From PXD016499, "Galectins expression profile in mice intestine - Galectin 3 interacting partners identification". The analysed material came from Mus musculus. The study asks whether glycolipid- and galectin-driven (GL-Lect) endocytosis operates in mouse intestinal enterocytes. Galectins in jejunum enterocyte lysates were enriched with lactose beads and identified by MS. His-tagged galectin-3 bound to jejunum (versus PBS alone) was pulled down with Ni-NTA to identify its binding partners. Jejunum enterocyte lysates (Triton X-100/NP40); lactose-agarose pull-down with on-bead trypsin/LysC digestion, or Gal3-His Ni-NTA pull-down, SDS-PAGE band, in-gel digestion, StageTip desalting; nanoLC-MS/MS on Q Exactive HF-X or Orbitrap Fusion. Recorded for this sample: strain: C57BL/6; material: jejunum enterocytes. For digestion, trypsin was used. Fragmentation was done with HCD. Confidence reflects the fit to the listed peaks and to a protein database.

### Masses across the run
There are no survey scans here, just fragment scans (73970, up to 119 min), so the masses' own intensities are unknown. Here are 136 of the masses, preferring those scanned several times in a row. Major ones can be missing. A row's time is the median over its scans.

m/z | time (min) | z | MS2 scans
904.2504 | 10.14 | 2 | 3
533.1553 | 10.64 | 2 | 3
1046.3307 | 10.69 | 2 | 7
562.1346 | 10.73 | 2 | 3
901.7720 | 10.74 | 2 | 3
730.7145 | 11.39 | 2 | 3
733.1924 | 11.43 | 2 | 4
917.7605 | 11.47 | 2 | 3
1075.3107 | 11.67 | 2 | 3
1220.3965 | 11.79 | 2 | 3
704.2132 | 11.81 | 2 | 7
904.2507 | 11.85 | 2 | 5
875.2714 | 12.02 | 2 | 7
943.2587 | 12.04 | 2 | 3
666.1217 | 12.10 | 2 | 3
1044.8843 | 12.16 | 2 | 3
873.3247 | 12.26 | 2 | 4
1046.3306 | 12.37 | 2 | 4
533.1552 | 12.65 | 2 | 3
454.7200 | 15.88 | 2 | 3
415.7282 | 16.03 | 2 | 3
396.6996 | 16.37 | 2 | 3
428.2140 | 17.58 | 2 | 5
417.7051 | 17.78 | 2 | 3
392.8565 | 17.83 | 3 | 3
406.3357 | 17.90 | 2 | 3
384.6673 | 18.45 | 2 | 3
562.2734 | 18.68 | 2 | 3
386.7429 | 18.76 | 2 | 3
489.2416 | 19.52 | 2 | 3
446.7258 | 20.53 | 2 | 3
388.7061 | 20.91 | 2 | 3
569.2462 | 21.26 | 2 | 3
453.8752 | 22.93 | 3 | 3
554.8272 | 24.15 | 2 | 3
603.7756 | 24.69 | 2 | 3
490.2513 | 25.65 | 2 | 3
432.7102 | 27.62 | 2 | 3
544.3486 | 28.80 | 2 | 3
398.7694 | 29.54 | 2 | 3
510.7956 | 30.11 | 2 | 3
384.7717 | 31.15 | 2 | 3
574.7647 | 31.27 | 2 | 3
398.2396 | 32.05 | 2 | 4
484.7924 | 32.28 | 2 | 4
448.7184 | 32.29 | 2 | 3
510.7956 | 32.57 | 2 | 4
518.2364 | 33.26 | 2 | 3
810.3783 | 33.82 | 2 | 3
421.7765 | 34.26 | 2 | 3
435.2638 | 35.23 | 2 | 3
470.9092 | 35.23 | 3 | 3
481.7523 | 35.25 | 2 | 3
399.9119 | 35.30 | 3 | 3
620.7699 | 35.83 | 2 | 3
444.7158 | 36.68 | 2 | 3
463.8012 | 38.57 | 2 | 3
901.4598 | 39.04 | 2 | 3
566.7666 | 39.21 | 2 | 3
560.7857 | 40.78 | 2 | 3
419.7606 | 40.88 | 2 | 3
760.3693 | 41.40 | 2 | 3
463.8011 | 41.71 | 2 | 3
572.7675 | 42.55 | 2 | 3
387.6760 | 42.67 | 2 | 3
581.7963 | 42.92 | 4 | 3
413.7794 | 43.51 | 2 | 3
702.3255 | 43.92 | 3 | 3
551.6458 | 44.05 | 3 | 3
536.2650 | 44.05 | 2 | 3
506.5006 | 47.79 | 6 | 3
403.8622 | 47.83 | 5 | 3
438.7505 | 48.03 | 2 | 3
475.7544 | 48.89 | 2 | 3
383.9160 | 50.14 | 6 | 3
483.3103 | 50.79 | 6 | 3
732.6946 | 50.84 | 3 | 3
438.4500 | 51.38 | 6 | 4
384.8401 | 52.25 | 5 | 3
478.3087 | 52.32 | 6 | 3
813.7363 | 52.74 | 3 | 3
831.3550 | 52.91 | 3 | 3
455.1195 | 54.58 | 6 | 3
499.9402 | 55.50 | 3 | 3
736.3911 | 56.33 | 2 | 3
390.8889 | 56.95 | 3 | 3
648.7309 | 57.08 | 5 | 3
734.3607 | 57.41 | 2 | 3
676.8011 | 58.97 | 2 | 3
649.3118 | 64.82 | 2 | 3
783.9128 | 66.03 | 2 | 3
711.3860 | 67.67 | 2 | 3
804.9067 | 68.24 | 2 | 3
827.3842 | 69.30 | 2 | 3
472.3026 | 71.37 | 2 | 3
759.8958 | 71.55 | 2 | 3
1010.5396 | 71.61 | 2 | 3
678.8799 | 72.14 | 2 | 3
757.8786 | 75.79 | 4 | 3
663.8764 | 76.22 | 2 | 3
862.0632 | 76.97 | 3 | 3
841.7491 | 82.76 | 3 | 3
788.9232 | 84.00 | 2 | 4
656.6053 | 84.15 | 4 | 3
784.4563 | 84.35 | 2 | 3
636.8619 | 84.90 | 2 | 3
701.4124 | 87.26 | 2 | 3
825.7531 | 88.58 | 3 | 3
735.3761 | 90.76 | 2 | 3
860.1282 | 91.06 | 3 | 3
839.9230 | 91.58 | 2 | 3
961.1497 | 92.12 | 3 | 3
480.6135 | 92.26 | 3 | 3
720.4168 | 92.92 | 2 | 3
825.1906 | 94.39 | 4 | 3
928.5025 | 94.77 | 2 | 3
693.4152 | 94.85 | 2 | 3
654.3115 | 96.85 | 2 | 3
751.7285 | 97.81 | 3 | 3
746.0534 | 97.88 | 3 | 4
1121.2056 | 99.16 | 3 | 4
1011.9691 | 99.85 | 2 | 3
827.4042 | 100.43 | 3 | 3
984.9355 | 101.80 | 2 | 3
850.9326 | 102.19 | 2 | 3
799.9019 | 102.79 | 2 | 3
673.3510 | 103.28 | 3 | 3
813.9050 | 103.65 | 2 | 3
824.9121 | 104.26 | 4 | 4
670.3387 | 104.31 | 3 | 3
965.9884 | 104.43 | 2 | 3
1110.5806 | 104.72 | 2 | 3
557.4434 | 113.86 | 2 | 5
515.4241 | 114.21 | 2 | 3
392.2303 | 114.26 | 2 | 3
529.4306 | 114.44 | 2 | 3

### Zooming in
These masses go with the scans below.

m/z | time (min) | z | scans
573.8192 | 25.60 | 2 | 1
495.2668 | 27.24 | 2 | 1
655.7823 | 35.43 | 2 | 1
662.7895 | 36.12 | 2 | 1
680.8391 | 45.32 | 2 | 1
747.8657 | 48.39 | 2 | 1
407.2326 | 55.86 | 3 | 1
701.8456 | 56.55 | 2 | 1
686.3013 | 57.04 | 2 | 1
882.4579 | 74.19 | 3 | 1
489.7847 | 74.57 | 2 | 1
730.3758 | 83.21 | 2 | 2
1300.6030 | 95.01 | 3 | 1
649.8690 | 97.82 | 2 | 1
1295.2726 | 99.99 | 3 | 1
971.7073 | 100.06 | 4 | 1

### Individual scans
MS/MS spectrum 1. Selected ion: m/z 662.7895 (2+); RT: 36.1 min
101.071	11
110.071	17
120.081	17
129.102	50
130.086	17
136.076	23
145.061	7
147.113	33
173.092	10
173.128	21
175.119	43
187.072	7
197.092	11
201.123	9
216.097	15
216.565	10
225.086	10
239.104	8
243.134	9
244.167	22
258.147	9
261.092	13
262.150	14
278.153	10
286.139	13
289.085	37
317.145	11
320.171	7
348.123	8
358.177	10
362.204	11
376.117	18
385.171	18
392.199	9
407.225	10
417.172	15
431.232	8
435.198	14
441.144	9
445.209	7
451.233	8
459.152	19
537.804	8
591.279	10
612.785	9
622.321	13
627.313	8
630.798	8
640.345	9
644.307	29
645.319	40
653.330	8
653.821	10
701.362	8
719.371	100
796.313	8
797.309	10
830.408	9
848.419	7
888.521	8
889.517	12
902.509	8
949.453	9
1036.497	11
Fragment assignments: 147.113 -> y1+, 362.204 -> y3+, 622.321 -> y5+, 719.371 -> y6+, 848.419 -> y7+, 949.453 -> y8+, 1036.497 -> y9+, 289.085 -> b2+, 376.117 -> b3+, 129.102 -> y1-H2O+, 130.086 -> y1-NH3+, 258.147 -> y2-NH3+, 701.362 -> y6-H2O+, 830.408 -> y7-H2O+, 225.086 -> b2-CH4SO+, 459.152 -> b4-H2O+, 261.092 -> a2+, 348.123 -> a3+, 358.177 -> internal PPY, 445.209 -> internal PPYS, 101.071 -> imm. Q, 136.076 -> imm. Y
Peptide call: [Delta:H(2)C(2)]-M[Oxidation]DSTEPPYSQK (very likely, 90%)

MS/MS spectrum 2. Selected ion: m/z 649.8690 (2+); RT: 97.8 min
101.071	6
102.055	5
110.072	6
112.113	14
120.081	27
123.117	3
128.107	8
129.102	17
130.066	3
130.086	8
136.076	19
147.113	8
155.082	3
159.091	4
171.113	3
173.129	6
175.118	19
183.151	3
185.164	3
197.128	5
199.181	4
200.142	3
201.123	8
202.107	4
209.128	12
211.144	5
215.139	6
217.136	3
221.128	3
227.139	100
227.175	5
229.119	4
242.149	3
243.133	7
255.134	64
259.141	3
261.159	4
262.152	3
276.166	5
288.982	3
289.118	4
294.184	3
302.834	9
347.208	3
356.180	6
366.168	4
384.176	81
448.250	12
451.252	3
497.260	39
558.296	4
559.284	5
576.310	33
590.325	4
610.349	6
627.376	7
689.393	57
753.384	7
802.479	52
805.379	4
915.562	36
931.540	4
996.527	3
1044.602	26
Fragment assignments: 175.118 -> y1+, 276.166 -> y2+, 347.208 -> y3+, 448.250 -> y4+, 576.310 -> y5+, 689.393 -> y6+, 802.479 -> y7+, 915.562 -> y8+, 1044.602 -> y9+, 255.134 -> b2+, 384.176 -> b3+, 497.260 -> b4+, 610.349 -> b5+, 259.141 -> y2-NH3+, 558.296 -> y5-H2O+, 559.284 -> y5-NH3+, 366.168 -> b3-H2O+, 227.139 -> a2+, 356.180 -> a3+, 199.181 -> internal LL-CO, 215.139 -> internal LE-CO, 227.175 -> internal LL, 242.149 -> internal IQ, 243.133 -> internal LE, 101.071 -> imm. Q, 102.055 -> imm. E
Peptide call: [Delta:H(2)C(2)]-DLELLIQTATR (very likely, 85%)

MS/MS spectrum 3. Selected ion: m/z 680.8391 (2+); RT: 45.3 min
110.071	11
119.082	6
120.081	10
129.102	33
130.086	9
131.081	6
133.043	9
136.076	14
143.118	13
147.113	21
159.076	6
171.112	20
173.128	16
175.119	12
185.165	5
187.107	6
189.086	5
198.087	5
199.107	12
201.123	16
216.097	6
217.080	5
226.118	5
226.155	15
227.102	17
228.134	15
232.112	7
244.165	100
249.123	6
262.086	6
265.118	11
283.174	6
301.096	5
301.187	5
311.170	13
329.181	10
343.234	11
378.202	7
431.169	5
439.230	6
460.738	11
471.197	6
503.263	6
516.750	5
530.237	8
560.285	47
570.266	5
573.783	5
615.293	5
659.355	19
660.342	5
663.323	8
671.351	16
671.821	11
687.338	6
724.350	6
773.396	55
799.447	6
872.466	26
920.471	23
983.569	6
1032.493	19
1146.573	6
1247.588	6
Fragment assignments: 147.113 -> y1+, 244.165 -> y2+, 343.234 -> y3+, 503.263 -> y4+, 560.285 -> y5+, 659.355 -> y6+, 773.396 -> y7+, 872.466 -> y8+, 1032.493 -> y9+, 516.750 -> y9++, 1247.588 -> y12+, 171.112 -> b2+, 228.134 -> b3+, 329.181 -> b4+, 129.102 -> y1-H2O+, 130.086 -> y1-NH3+, 226.155 -> y2-H2O+, 615.293 -> y12-H2O++, 311.170 -> b4-H2O+, 471.197 -> b5-H2O+, 570.266 -> b6-H2O+, 143.118 -> a2+, 301.187 -> a4+, 131.081 -> internal GT-CO, 159.076 -> internal GT, 198.087 -> internal GGT-H2O, 216.097 -> internal GGT, 262.086 -> internal TC[Carbamidomethyl], 431.169 -> internal NVGC[Carbamidomethyl], 133.043 -> imm. C(cam)
Peptide call: LGGTC[Carbamidomethyl]VNVGC[Carbamidomethyl]VPK (near certain, 99%)

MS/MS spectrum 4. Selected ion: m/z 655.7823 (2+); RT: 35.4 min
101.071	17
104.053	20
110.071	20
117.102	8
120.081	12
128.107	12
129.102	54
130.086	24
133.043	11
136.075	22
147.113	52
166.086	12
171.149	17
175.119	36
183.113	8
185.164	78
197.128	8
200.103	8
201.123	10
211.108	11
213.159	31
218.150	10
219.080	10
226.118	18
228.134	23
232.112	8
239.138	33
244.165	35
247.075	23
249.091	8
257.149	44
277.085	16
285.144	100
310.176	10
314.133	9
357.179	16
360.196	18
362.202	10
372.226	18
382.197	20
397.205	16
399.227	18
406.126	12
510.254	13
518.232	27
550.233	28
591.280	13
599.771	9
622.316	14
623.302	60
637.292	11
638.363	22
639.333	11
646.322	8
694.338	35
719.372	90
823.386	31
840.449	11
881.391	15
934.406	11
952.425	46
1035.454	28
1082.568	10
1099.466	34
Relative to scan 1, the neutral mass is about 14.01 Da lighter. Recurring here: that scan's y1+, y3+, y5+ and y6+.
Fragment assignments: 147.113 -> y1+, 362.202 -> y3+, 622.316 -> y5+, 719.372 -> y6+, 247.075 -> b2+, 129.102 -> y1-H2O+, 130.086 -> y1-NH3+, 219.080 -> a2+, 101.071 -> imm. Q, 104.053 -> imm. M, 136.075 -> imm. Y
Peptide call: MDS[Formyl]TEPPYSQK (likely, 65%); MDST[Formyl]EPPYSQK (long shot, 20%)
Too few site-determining ions to place the modification firmly.

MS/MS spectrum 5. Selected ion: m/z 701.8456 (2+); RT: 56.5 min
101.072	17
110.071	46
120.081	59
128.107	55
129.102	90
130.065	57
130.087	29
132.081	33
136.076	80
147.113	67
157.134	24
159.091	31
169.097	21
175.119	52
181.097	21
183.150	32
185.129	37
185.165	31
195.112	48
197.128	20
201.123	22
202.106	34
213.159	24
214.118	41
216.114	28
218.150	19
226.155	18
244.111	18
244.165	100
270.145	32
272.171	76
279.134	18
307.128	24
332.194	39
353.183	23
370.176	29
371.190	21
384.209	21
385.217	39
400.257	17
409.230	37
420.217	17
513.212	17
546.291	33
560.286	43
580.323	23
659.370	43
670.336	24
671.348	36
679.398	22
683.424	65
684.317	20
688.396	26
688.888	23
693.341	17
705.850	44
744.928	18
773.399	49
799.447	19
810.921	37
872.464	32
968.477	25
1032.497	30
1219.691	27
Against scan 3, this peptide measures about 42.01 Da heavier. The peaks in common include scan 3's y1+, y2+, y5+, y7+, y8+ and y9+. Shifted by that mass: scan 3's b3+ to 270.145, b4+ to 371.190.
Fragment assignments: 147.113 -> y1+, 244.165 -> y2+, 560.286 -> y5+, 773.399 -> y7+, 872.464 -> y8+, 1032.497 -> y9+, 270.145 -> b3+, 371.190 -> b4+, 129.102 -> y1-H2O+, 130.087 -> y1-NH3+, 226.155 -> y2-H2O+, 195.112 -> b2-H2O+, 353.183 -> b4-H2O+, 513.212 -> b5-H2O+, 128.107 -> a1+, 185.129 -> a2+
Peptide call: [Acetyl]-LGGTC[Carbamidomethyl]VNVGC[Carbamidomethyl]VPK (very likely, 85%)

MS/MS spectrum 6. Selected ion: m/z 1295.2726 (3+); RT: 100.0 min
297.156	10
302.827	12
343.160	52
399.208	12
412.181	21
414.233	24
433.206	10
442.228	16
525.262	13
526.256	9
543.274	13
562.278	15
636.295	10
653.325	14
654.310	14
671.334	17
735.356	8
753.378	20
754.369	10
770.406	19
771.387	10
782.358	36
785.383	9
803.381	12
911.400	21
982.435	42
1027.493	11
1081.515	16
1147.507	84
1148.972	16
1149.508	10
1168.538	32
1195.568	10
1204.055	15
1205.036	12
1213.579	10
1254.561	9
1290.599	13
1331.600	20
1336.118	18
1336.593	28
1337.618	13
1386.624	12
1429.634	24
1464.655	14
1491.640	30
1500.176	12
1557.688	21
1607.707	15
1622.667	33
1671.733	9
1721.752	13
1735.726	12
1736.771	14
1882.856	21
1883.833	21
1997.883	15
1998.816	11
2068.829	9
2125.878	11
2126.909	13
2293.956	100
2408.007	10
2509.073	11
Fragment assignments: 399.208 -> y3+, 562.278 -> y4+, 782.358 -> y6+, 911.400 -> y7+, 982.435 -> y8+, 1081.515 -> y9+, 1168.538 -> y10+, 1331.600 -> y11+, 1491.640 -> y12+, 1622.667 -> y13+, 1735.726 -> y14+, 1882.856 -> y15+, 1997.883 -> y16+, 2125.878 -> y18+, 2293.956 -> y20+, 1147.507 -> y20++, 1204.055 -> y21++, 1254.561 -> y22++, 1336.118 -> y23++, 1464.655 -> y26++, 1500.176 -> y27++, 1557.688 -> y28++, 343.160 -> b3+, 442.228 -> b4+, 543.274 -> b5+, 671.334 -> b6+, 770.406 -> b7+, 1027.493 -> b10+, 525.262 -> b5-H2O+, 526.256 -> b5-NH3+, 653.325 -> b6-H2O+, 654.310 -> b6-NH3+, 753.378 -> b7-NH3+, 414.233 -> a4+, 297.156 -> internal PAGA, 412.181 -> internal PAGAD
Peptide call: LDNVTQVDAASVYTLPAGADFLMC[Carbamidomethyl]YSVAEGYYSHR (near certain, 99%)

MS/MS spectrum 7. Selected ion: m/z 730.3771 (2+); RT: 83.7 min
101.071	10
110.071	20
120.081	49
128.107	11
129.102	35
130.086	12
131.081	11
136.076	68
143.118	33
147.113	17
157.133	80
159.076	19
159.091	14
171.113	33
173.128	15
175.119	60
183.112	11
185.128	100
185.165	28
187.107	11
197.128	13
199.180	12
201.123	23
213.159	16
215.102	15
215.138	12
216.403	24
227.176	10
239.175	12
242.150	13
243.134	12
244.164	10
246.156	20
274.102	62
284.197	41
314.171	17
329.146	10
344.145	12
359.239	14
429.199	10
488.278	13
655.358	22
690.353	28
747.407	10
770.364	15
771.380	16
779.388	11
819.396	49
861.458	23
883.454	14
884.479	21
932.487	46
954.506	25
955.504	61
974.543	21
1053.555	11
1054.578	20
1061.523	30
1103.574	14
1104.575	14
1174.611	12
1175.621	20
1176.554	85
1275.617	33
Fragment assignments: 175.119 -> y1+, 246.156 -> y2+, 359.239 -> y3+, 488.278 -> y4+, 690.353 -> y5+, 819.396 -> y6+, 932.487 -> y7+, 1061.523 -> y8+, 1176.554 -> y9+, 1275.617 -> y10+, 185.128 -> b2+, 284.197 -> b3+, 157.133 -> a2+, 314.171 -> internal EIA, 344.145 -> internal VDE, 159.091 -> imm. W
Peptide call: ALVDELEW[Oxidation]EIAR (very likely, 90%)

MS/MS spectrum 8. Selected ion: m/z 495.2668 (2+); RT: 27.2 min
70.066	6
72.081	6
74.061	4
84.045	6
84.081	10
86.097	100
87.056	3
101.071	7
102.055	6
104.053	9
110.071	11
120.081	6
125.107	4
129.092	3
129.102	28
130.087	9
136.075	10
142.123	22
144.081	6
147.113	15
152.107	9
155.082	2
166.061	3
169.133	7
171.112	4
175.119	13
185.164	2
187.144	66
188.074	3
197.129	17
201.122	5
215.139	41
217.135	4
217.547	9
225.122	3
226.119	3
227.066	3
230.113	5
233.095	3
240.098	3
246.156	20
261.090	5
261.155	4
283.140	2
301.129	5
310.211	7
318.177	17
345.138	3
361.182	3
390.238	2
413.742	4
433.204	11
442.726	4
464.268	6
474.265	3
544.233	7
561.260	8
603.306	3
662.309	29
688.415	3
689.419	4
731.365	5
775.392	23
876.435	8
Fragment assignments: 147.113 -> y1+, 261.155 -> y2+, 318.177 -> y3+, 433.204 -> y4+, 561.260 -> y5+, 662.309 -> y6+, 775.392 -> y7+, 876.435 -> y8+, 215.139 -> b2+, 129.102 -> y1-H2O+, 130.087 -> y1-NH3+, 544.233 -> y5-NH3+, 197.129 -> b2-H2O+, 310.211 -> b3-H2O+, 187.144 -> a2+, 230.113 -> internal TQ, 345.138 -> internal TQD, 74.061 -> imm. T, 84.045 -> imm. Q-NH3, 84.081 -> imm. K-NH3, 86.097 -> imm. L/I, 87.056 -> imm. N, 101.071 -> imm. Q
Peptide call: LTITQDGNK (near certain, 99%)

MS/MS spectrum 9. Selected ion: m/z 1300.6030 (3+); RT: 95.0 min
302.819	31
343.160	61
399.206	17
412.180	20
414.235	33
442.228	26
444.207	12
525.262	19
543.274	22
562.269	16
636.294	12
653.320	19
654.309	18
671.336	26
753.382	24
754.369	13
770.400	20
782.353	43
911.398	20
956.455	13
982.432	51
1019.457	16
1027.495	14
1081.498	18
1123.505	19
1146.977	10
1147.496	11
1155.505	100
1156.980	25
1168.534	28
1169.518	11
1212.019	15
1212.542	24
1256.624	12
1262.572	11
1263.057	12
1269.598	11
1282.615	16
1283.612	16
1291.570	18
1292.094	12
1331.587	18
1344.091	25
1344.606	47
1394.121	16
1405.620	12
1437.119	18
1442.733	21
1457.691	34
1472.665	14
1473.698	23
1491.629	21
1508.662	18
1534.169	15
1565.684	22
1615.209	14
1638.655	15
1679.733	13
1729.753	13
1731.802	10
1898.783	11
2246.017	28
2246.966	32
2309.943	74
Compared with scan 6, the neutral mass is about 15.99 Da heavier. Shared peaks include that scan's y4+, y6+, y7+, y8+, y9+, y10+, y11+ and y12+. Moved by the same mass, divided by the ion's charge: scan 6's y13+ to 1638.655, y20+ to 2309.943, y20++ to 1155.505, y22++ to 1262.572, y23++ to 1344.091.
Fragment assignments: 399.206 -> y3+, 562.269 -> y4+, 782.353 -> y6+, 911.398 -> y7+, 982.432 -> y8+, 1081.498 -> y9+, 1168.534 -> y10+, 1331.587 -> y11+, 1491.629 -> y12+, 1638.655 -> y13+, 1898.783 -> y15+, 2309.943 -> y20+, 1155.505 -> y20++, 1212.019 -> y21++, 1262.572 -> y22++, 1344.091 -> y23++, 1437.119 -> y25++, 1472.665 -> y26++, 1565.684 -> y28++, 1615.209 -> y29++, 1729.753 -> y31++, 343.160 -> b3+, 442.228 -> b4+, 543.274 -> b5+, 671.336 -> b6+, 770.400 -> b7+, 956.455 -> b9+, 1027.495 -> b10+, 1146.977 -> y20-NH3++, 525.262 -> b5-H2O+, 653.320 -> b6-H2O+, 654.309 -> b6-NH3+, 753.382 -> b7-NH3+, 414.235 -> a4+, 412.180 -> internal PAGAD, 444.207 -> internal TQVD
Peptide call: LDNVTQVDAASVYTLPAGADFLM[Oxidation]C[Carbamidomethyl]YSVAEGYYSHR (near certain, 99%)

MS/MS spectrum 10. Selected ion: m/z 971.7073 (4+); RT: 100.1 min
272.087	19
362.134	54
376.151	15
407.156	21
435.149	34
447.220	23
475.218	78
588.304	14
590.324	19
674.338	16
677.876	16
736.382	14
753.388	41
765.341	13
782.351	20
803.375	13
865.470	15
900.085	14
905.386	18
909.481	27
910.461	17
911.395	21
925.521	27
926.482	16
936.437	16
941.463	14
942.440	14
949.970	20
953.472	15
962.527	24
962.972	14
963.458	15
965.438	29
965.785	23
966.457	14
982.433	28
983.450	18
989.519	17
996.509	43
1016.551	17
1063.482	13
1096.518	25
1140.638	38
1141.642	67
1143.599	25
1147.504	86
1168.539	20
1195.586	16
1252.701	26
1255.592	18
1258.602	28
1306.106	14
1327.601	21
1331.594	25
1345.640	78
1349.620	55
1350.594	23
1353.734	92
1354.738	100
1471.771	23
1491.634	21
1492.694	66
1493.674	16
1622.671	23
Same neutral mass as scan 6, at another charge and at about the same time. Recurring here: that scan's y6+, y7+, y8+, y10+, y11+, y12+, y13+ and y20++.
Fragment assignments: 782.351 -> y6+, 911.395 -> y7+, 982.433 -> y8+, 1168.539 -> y10+, 1331.594 -> y11+, 1491.634 -> y12+, 1622.671 -> y13+, 1147.504 -> y20++, 765.341 -> y20+++, 1063.482 -> y9-H2O+, 1327.601 -> y23-NH3++, 753.388 -> b7-NH3+, 1096.518 -> b11-H2O+, 1195.586 -> b12-H2O+, 447.220 -> internal ADFL
Peptide call: LDNVTQVDAASVYTLPAGADFLMC[Carbamidomethyl]YSVAEGYYSHR (toss-up, 60%)

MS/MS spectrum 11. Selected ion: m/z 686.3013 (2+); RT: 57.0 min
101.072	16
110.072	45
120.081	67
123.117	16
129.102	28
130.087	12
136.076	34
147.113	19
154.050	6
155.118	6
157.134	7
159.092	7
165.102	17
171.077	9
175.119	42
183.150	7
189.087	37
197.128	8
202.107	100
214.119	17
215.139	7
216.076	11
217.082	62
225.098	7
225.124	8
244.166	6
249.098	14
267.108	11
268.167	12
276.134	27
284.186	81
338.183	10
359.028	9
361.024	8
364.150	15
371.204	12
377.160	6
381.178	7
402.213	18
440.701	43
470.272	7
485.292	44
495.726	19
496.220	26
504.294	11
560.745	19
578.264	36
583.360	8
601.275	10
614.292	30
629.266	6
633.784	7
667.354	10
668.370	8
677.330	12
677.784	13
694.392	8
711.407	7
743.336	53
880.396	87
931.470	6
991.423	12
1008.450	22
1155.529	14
Fragment assignments: 175.119 -> y1+, 338.183 -> y2+, 614.292 -> y4+, 743.336 -> y5+, 880.396 -> y6+, 440.701 -> y6++, 1008.450 -> y7+, 1155.529 -> y8+, 578.264 -> y8++, 217.082 -> b2+, 364.150 -> b3+, 629.266 -> b5+, 991.423 -> y7-NH3+, 495.726 -> y7-H2O++, 496.220 -> y7-NH3++, 633.784 -> y9-H2O++, 189.087 -> a2+, 601.275 -> a5+, 677.784 -> parent-NH3++, 249.098 -> internal HE-H2O, 267.108 -> internal HE, 276.134 -> internal FQ, 101.072 -> imm. Q, 110.072 -> imm. H, 120.081 -> imm. F, 136.076 -> imm. Y
Peptide call: SEFQHEEFYR (near certain, 99%)

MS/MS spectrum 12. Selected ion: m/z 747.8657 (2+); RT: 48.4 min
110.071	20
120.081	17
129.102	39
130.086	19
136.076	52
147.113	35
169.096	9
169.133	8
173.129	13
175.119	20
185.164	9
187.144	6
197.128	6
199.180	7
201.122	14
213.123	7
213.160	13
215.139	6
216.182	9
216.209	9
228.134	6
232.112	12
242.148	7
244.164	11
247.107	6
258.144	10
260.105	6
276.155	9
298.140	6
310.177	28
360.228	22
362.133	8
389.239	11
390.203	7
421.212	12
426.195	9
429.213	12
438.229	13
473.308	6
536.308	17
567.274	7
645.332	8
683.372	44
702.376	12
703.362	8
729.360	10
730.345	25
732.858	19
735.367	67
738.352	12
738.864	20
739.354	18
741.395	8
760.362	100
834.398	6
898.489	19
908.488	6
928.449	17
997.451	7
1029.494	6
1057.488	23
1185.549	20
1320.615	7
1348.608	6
Fragment assignments: 147.113 -> y1+, 310.177 -> y2+, 438.229 -> y3+, 567.274 -> y4+, 735.367 -> y6+, 997.451 -> y8+, 645.332 -> b5+, 760.362 -> b6+, 429.213 -> b7++, 928.449 -> b8+, 1057.488 -> b9+, 1185.549 -> b10+, 1348.608 -> b11+, 129.102 -> y1-H2O+, 130.086 -> y1-NH3+, 421.212 -> y3-NH3+, 1029.494 -> a9+, 1320.615 -> a11+, 738.864 -> parent-H2O++, 739.354 -> parent-NH3++, 169.096 -> internal PA, 298.140 -> internal PAE, 426.195 -> internal PAEQ, 120.081 -> imm. F, 136.076 -> imm. Y
Peptide call: [Delta:H(2)C(2)]-SREVFDPAEQYK (toss-up, 60%)

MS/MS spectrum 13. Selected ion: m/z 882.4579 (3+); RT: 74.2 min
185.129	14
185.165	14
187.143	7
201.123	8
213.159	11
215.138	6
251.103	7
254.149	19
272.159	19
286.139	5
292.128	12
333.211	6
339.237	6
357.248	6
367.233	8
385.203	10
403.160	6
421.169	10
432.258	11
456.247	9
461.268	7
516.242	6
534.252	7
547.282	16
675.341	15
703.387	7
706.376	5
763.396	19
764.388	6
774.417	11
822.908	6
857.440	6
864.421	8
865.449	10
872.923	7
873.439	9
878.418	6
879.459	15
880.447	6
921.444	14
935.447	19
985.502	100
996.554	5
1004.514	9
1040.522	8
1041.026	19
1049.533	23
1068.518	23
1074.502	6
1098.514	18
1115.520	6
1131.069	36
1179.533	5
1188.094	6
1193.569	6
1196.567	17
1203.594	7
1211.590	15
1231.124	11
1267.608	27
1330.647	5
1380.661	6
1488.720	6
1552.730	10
Fragment assignments: 333.211 -> y3+, 461.268 -> y5+, 703.387 -> y7+, 1330.647 -> y12+, 822.908 -> y15++, 879.459 -> y16++, 985.502 -> y18++, 1049.533 -> y19++, 1131.069 -> y20++, 1231.124 -> y22++, 185.129 -> b2+, 272.159 -> b3+, 1040.522 -> y19-H2O++, 1041.026 -> y19-NH3++, 254.149 -> b3-H2O+, 367.233 -> b4-H2O+
Peptide call: LASLYQPDLASRPWTQDIEGASVK (very likely, 90%)

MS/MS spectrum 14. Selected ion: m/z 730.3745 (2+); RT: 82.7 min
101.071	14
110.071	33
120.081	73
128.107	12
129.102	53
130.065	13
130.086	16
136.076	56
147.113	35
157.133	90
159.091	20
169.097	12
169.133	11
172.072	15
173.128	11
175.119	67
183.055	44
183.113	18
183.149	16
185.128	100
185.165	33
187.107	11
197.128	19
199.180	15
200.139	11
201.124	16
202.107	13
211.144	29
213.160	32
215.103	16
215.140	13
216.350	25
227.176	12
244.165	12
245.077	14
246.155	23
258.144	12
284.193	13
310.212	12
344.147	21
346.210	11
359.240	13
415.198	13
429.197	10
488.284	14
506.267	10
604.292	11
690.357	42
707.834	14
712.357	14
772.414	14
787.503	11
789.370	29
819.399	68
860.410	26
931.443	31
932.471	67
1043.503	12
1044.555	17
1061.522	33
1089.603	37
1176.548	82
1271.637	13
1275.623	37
The same precursor as scan 7. The peaks in common include scan 7's y2+, y3+, y4+, y5+, y6+, y8+, y9+ and y10+.
Fragment assignments: 175.119 -> y1+, 246.155 -> y2+, 359.240 -> y3+, 488.284 -> y4+, 690.357 -> y5+, 819.399 -> y6+, 1061.522 -> y8+, 1176.548 -> y9+, 1275.623 -> y10+, 185.128 -> b2+, 284.193 -> b3+, 1043.503 -> y8-H2O+, 157.133 -> a2+, 185.165 -> internal LV-CO, 187.107 -> internal VD-CO, 213.160 -> internal LV, 215.103 -> internal VD, 245.077 -> internal DE, 344.147 -> internal VDE, 159.091 -> imm. W
Peptide call: ALVDELEW[Oxidation]EIAR (very likely, 90%)

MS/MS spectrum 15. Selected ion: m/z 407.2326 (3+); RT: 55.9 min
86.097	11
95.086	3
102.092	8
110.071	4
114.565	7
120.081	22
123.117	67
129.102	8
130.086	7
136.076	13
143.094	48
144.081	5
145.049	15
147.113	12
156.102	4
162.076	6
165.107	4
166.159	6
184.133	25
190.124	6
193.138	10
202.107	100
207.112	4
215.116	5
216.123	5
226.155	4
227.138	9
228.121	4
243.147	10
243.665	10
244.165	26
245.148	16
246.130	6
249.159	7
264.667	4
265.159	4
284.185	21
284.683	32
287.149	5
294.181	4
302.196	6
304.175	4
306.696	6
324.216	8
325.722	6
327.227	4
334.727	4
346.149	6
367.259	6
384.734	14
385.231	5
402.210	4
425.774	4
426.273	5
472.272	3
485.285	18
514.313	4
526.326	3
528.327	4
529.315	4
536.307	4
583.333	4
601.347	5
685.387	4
Fragment assignments: 147.113 -> y1+, 244.165 -> y2+, 472.272 -> y4+, 304.175 -> b2+, 514.313 -> b4+, 601.347 -> b5+, 129.102 -> y1-H2O+, 130.086 -> y1-NH3+, 226.155 -> y2-H2O+, 227.138 -> y2-NH3+, 287.149 -> b2-NH3+, 144.081 -> b2-NH3++, 583.333 -> b5-H2O+, 86.097 -> imm. L/I, 120.081 -> imm. F
Peptide call: FRPLSFEVPK (very likely, 90%)

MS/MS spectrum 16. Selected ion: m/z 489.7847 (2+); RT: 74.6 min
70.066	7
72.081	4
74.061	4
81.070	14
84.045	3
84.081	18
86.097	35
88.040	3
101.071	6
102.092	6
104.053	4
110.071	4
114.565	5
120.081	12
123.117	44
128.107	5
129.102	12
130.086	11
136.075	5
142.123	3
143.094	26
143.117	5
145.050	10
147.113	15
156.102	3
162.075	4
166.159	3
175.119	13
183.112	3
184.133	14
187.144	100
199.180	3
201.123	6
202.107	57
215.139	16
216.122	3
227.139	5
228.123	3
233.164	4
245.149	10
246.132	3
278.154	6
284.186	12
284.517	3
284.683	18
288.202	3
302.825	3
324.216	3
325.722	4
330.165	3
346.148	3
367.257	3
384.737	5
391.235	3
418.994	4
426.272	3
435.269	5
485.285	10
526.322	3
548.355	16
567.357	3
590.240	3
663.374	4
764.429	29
Fragment assignments: 175.119 -> y1+, 288.202 -> y2+, 435.269 -> y3+, 548.355 -> y4+, 663.374 -> y5+, 764.429 -> y6+, 215.139 -> b2+, 74.061 -> a1+, 187.144 -> a2+, 330.165 -> internal ITD, 86.097 -> imm. L/I, 88.040 -> imm. D, 120.081 -> imm. F
Peptide call: TITDLFLR (near certain, 99%)

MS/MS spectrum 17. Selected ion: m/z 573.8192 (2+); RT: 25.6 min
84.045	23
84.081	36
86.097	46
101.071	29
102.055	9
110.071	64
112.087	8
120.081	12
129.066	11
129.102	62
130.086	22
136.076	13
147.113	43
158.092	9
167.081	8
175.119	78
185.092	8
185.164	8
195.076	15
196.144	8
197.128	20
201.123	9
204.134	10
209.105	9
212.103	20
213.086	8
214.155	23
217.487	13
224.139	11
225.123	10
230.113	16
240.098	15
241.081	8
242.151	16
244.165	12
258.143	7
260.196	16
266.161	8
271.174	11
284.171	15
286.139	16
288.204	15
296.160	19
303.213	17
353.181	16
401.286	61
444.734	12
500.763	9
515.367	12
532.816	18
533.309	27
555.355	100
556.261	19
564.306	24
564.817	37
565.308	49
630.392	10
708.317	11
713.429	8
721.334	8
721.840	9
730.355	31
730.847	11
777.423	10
Fragment assignments: 147.113 -> y1+, 303.213 -> y2+, 515.367 -> y4+, 630.392 -> y5+, 777.423 -> y6+, 242.151 -> b2+, 500.763 -> b8++, 129.102 -> y1-H2O+, 130.086 -> y1-NH3+, 713.429 -> y6-CH4SO+, 444.734 -> y7-NH3++, 224.139 -> b2-H2O+, 225.123 -> b2-NH3+, 353.181 -> b3-NH3+, 101.071 -> a1+, 214.155 -> a2+, 564.817 -> parent-H2O++, 565.308 -> parent-NH3++, 84.045 -> imm. Q-NH3, 84.081 -> imm. K-NH3, 86.097 -> imm. L/I, 112.087 -> imm. R-NH3
Peptide call: QLQM[Oxidation]DVIRK (near certain, 99%)

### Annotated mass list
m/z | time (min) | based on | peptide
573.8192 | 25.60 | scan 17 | QLQM[Oxidation]DVIRK
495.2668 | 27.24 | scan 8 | LTITQDGNK
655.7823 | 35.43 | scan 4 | MDS[Formyl]TEPPYSQK (site uncertain)
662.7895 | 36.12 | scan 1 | [Delta:H(2)C(2)]-M[Oxidation]DSTEPPYSQK
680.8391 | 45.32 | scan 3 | LGGTC[Carbamidomethyl]VNVGC[Carbamidomethyl]VPK
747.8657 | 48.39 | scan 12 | [Delta:H(2)C(2)]-SREVFDPAEQYK (uncertain)
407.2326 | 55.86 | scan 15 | FRPLSFEVPK
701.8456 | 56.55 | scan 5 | [Acetyl]-LGGTC[Carbamidomethyl]VNVGC[Carbamidomethyl]VPK
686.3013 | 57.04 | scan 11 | SEFQHEEFYR
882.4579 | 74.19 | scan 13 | LASLYQPDLASRPWTQDIEGASVK
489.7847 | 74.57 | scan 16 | TITDLFLR
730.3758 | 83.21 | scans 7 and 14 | ALVDELEW[Oxidation]EIAR
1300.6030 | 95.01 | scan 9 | LDNVTQVDAASVYTLPAGADFLM[Oxidation]C[Carbamidomethyl]YSVAEGYYSHR
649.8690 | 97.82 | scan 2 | [Delta:H(2)C(2)]-DLELLIQTATR
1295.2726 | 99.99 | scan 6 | LDNVTQVDAASVYTLPAGADFLMC[Carbamidomethyl]YSVAEGYYSHR
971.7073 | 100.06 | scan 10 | LDNVTQVDAASVYTLPAGADFLMC[Carbamidomethyl]YSVAEGYYSHR (uncertain)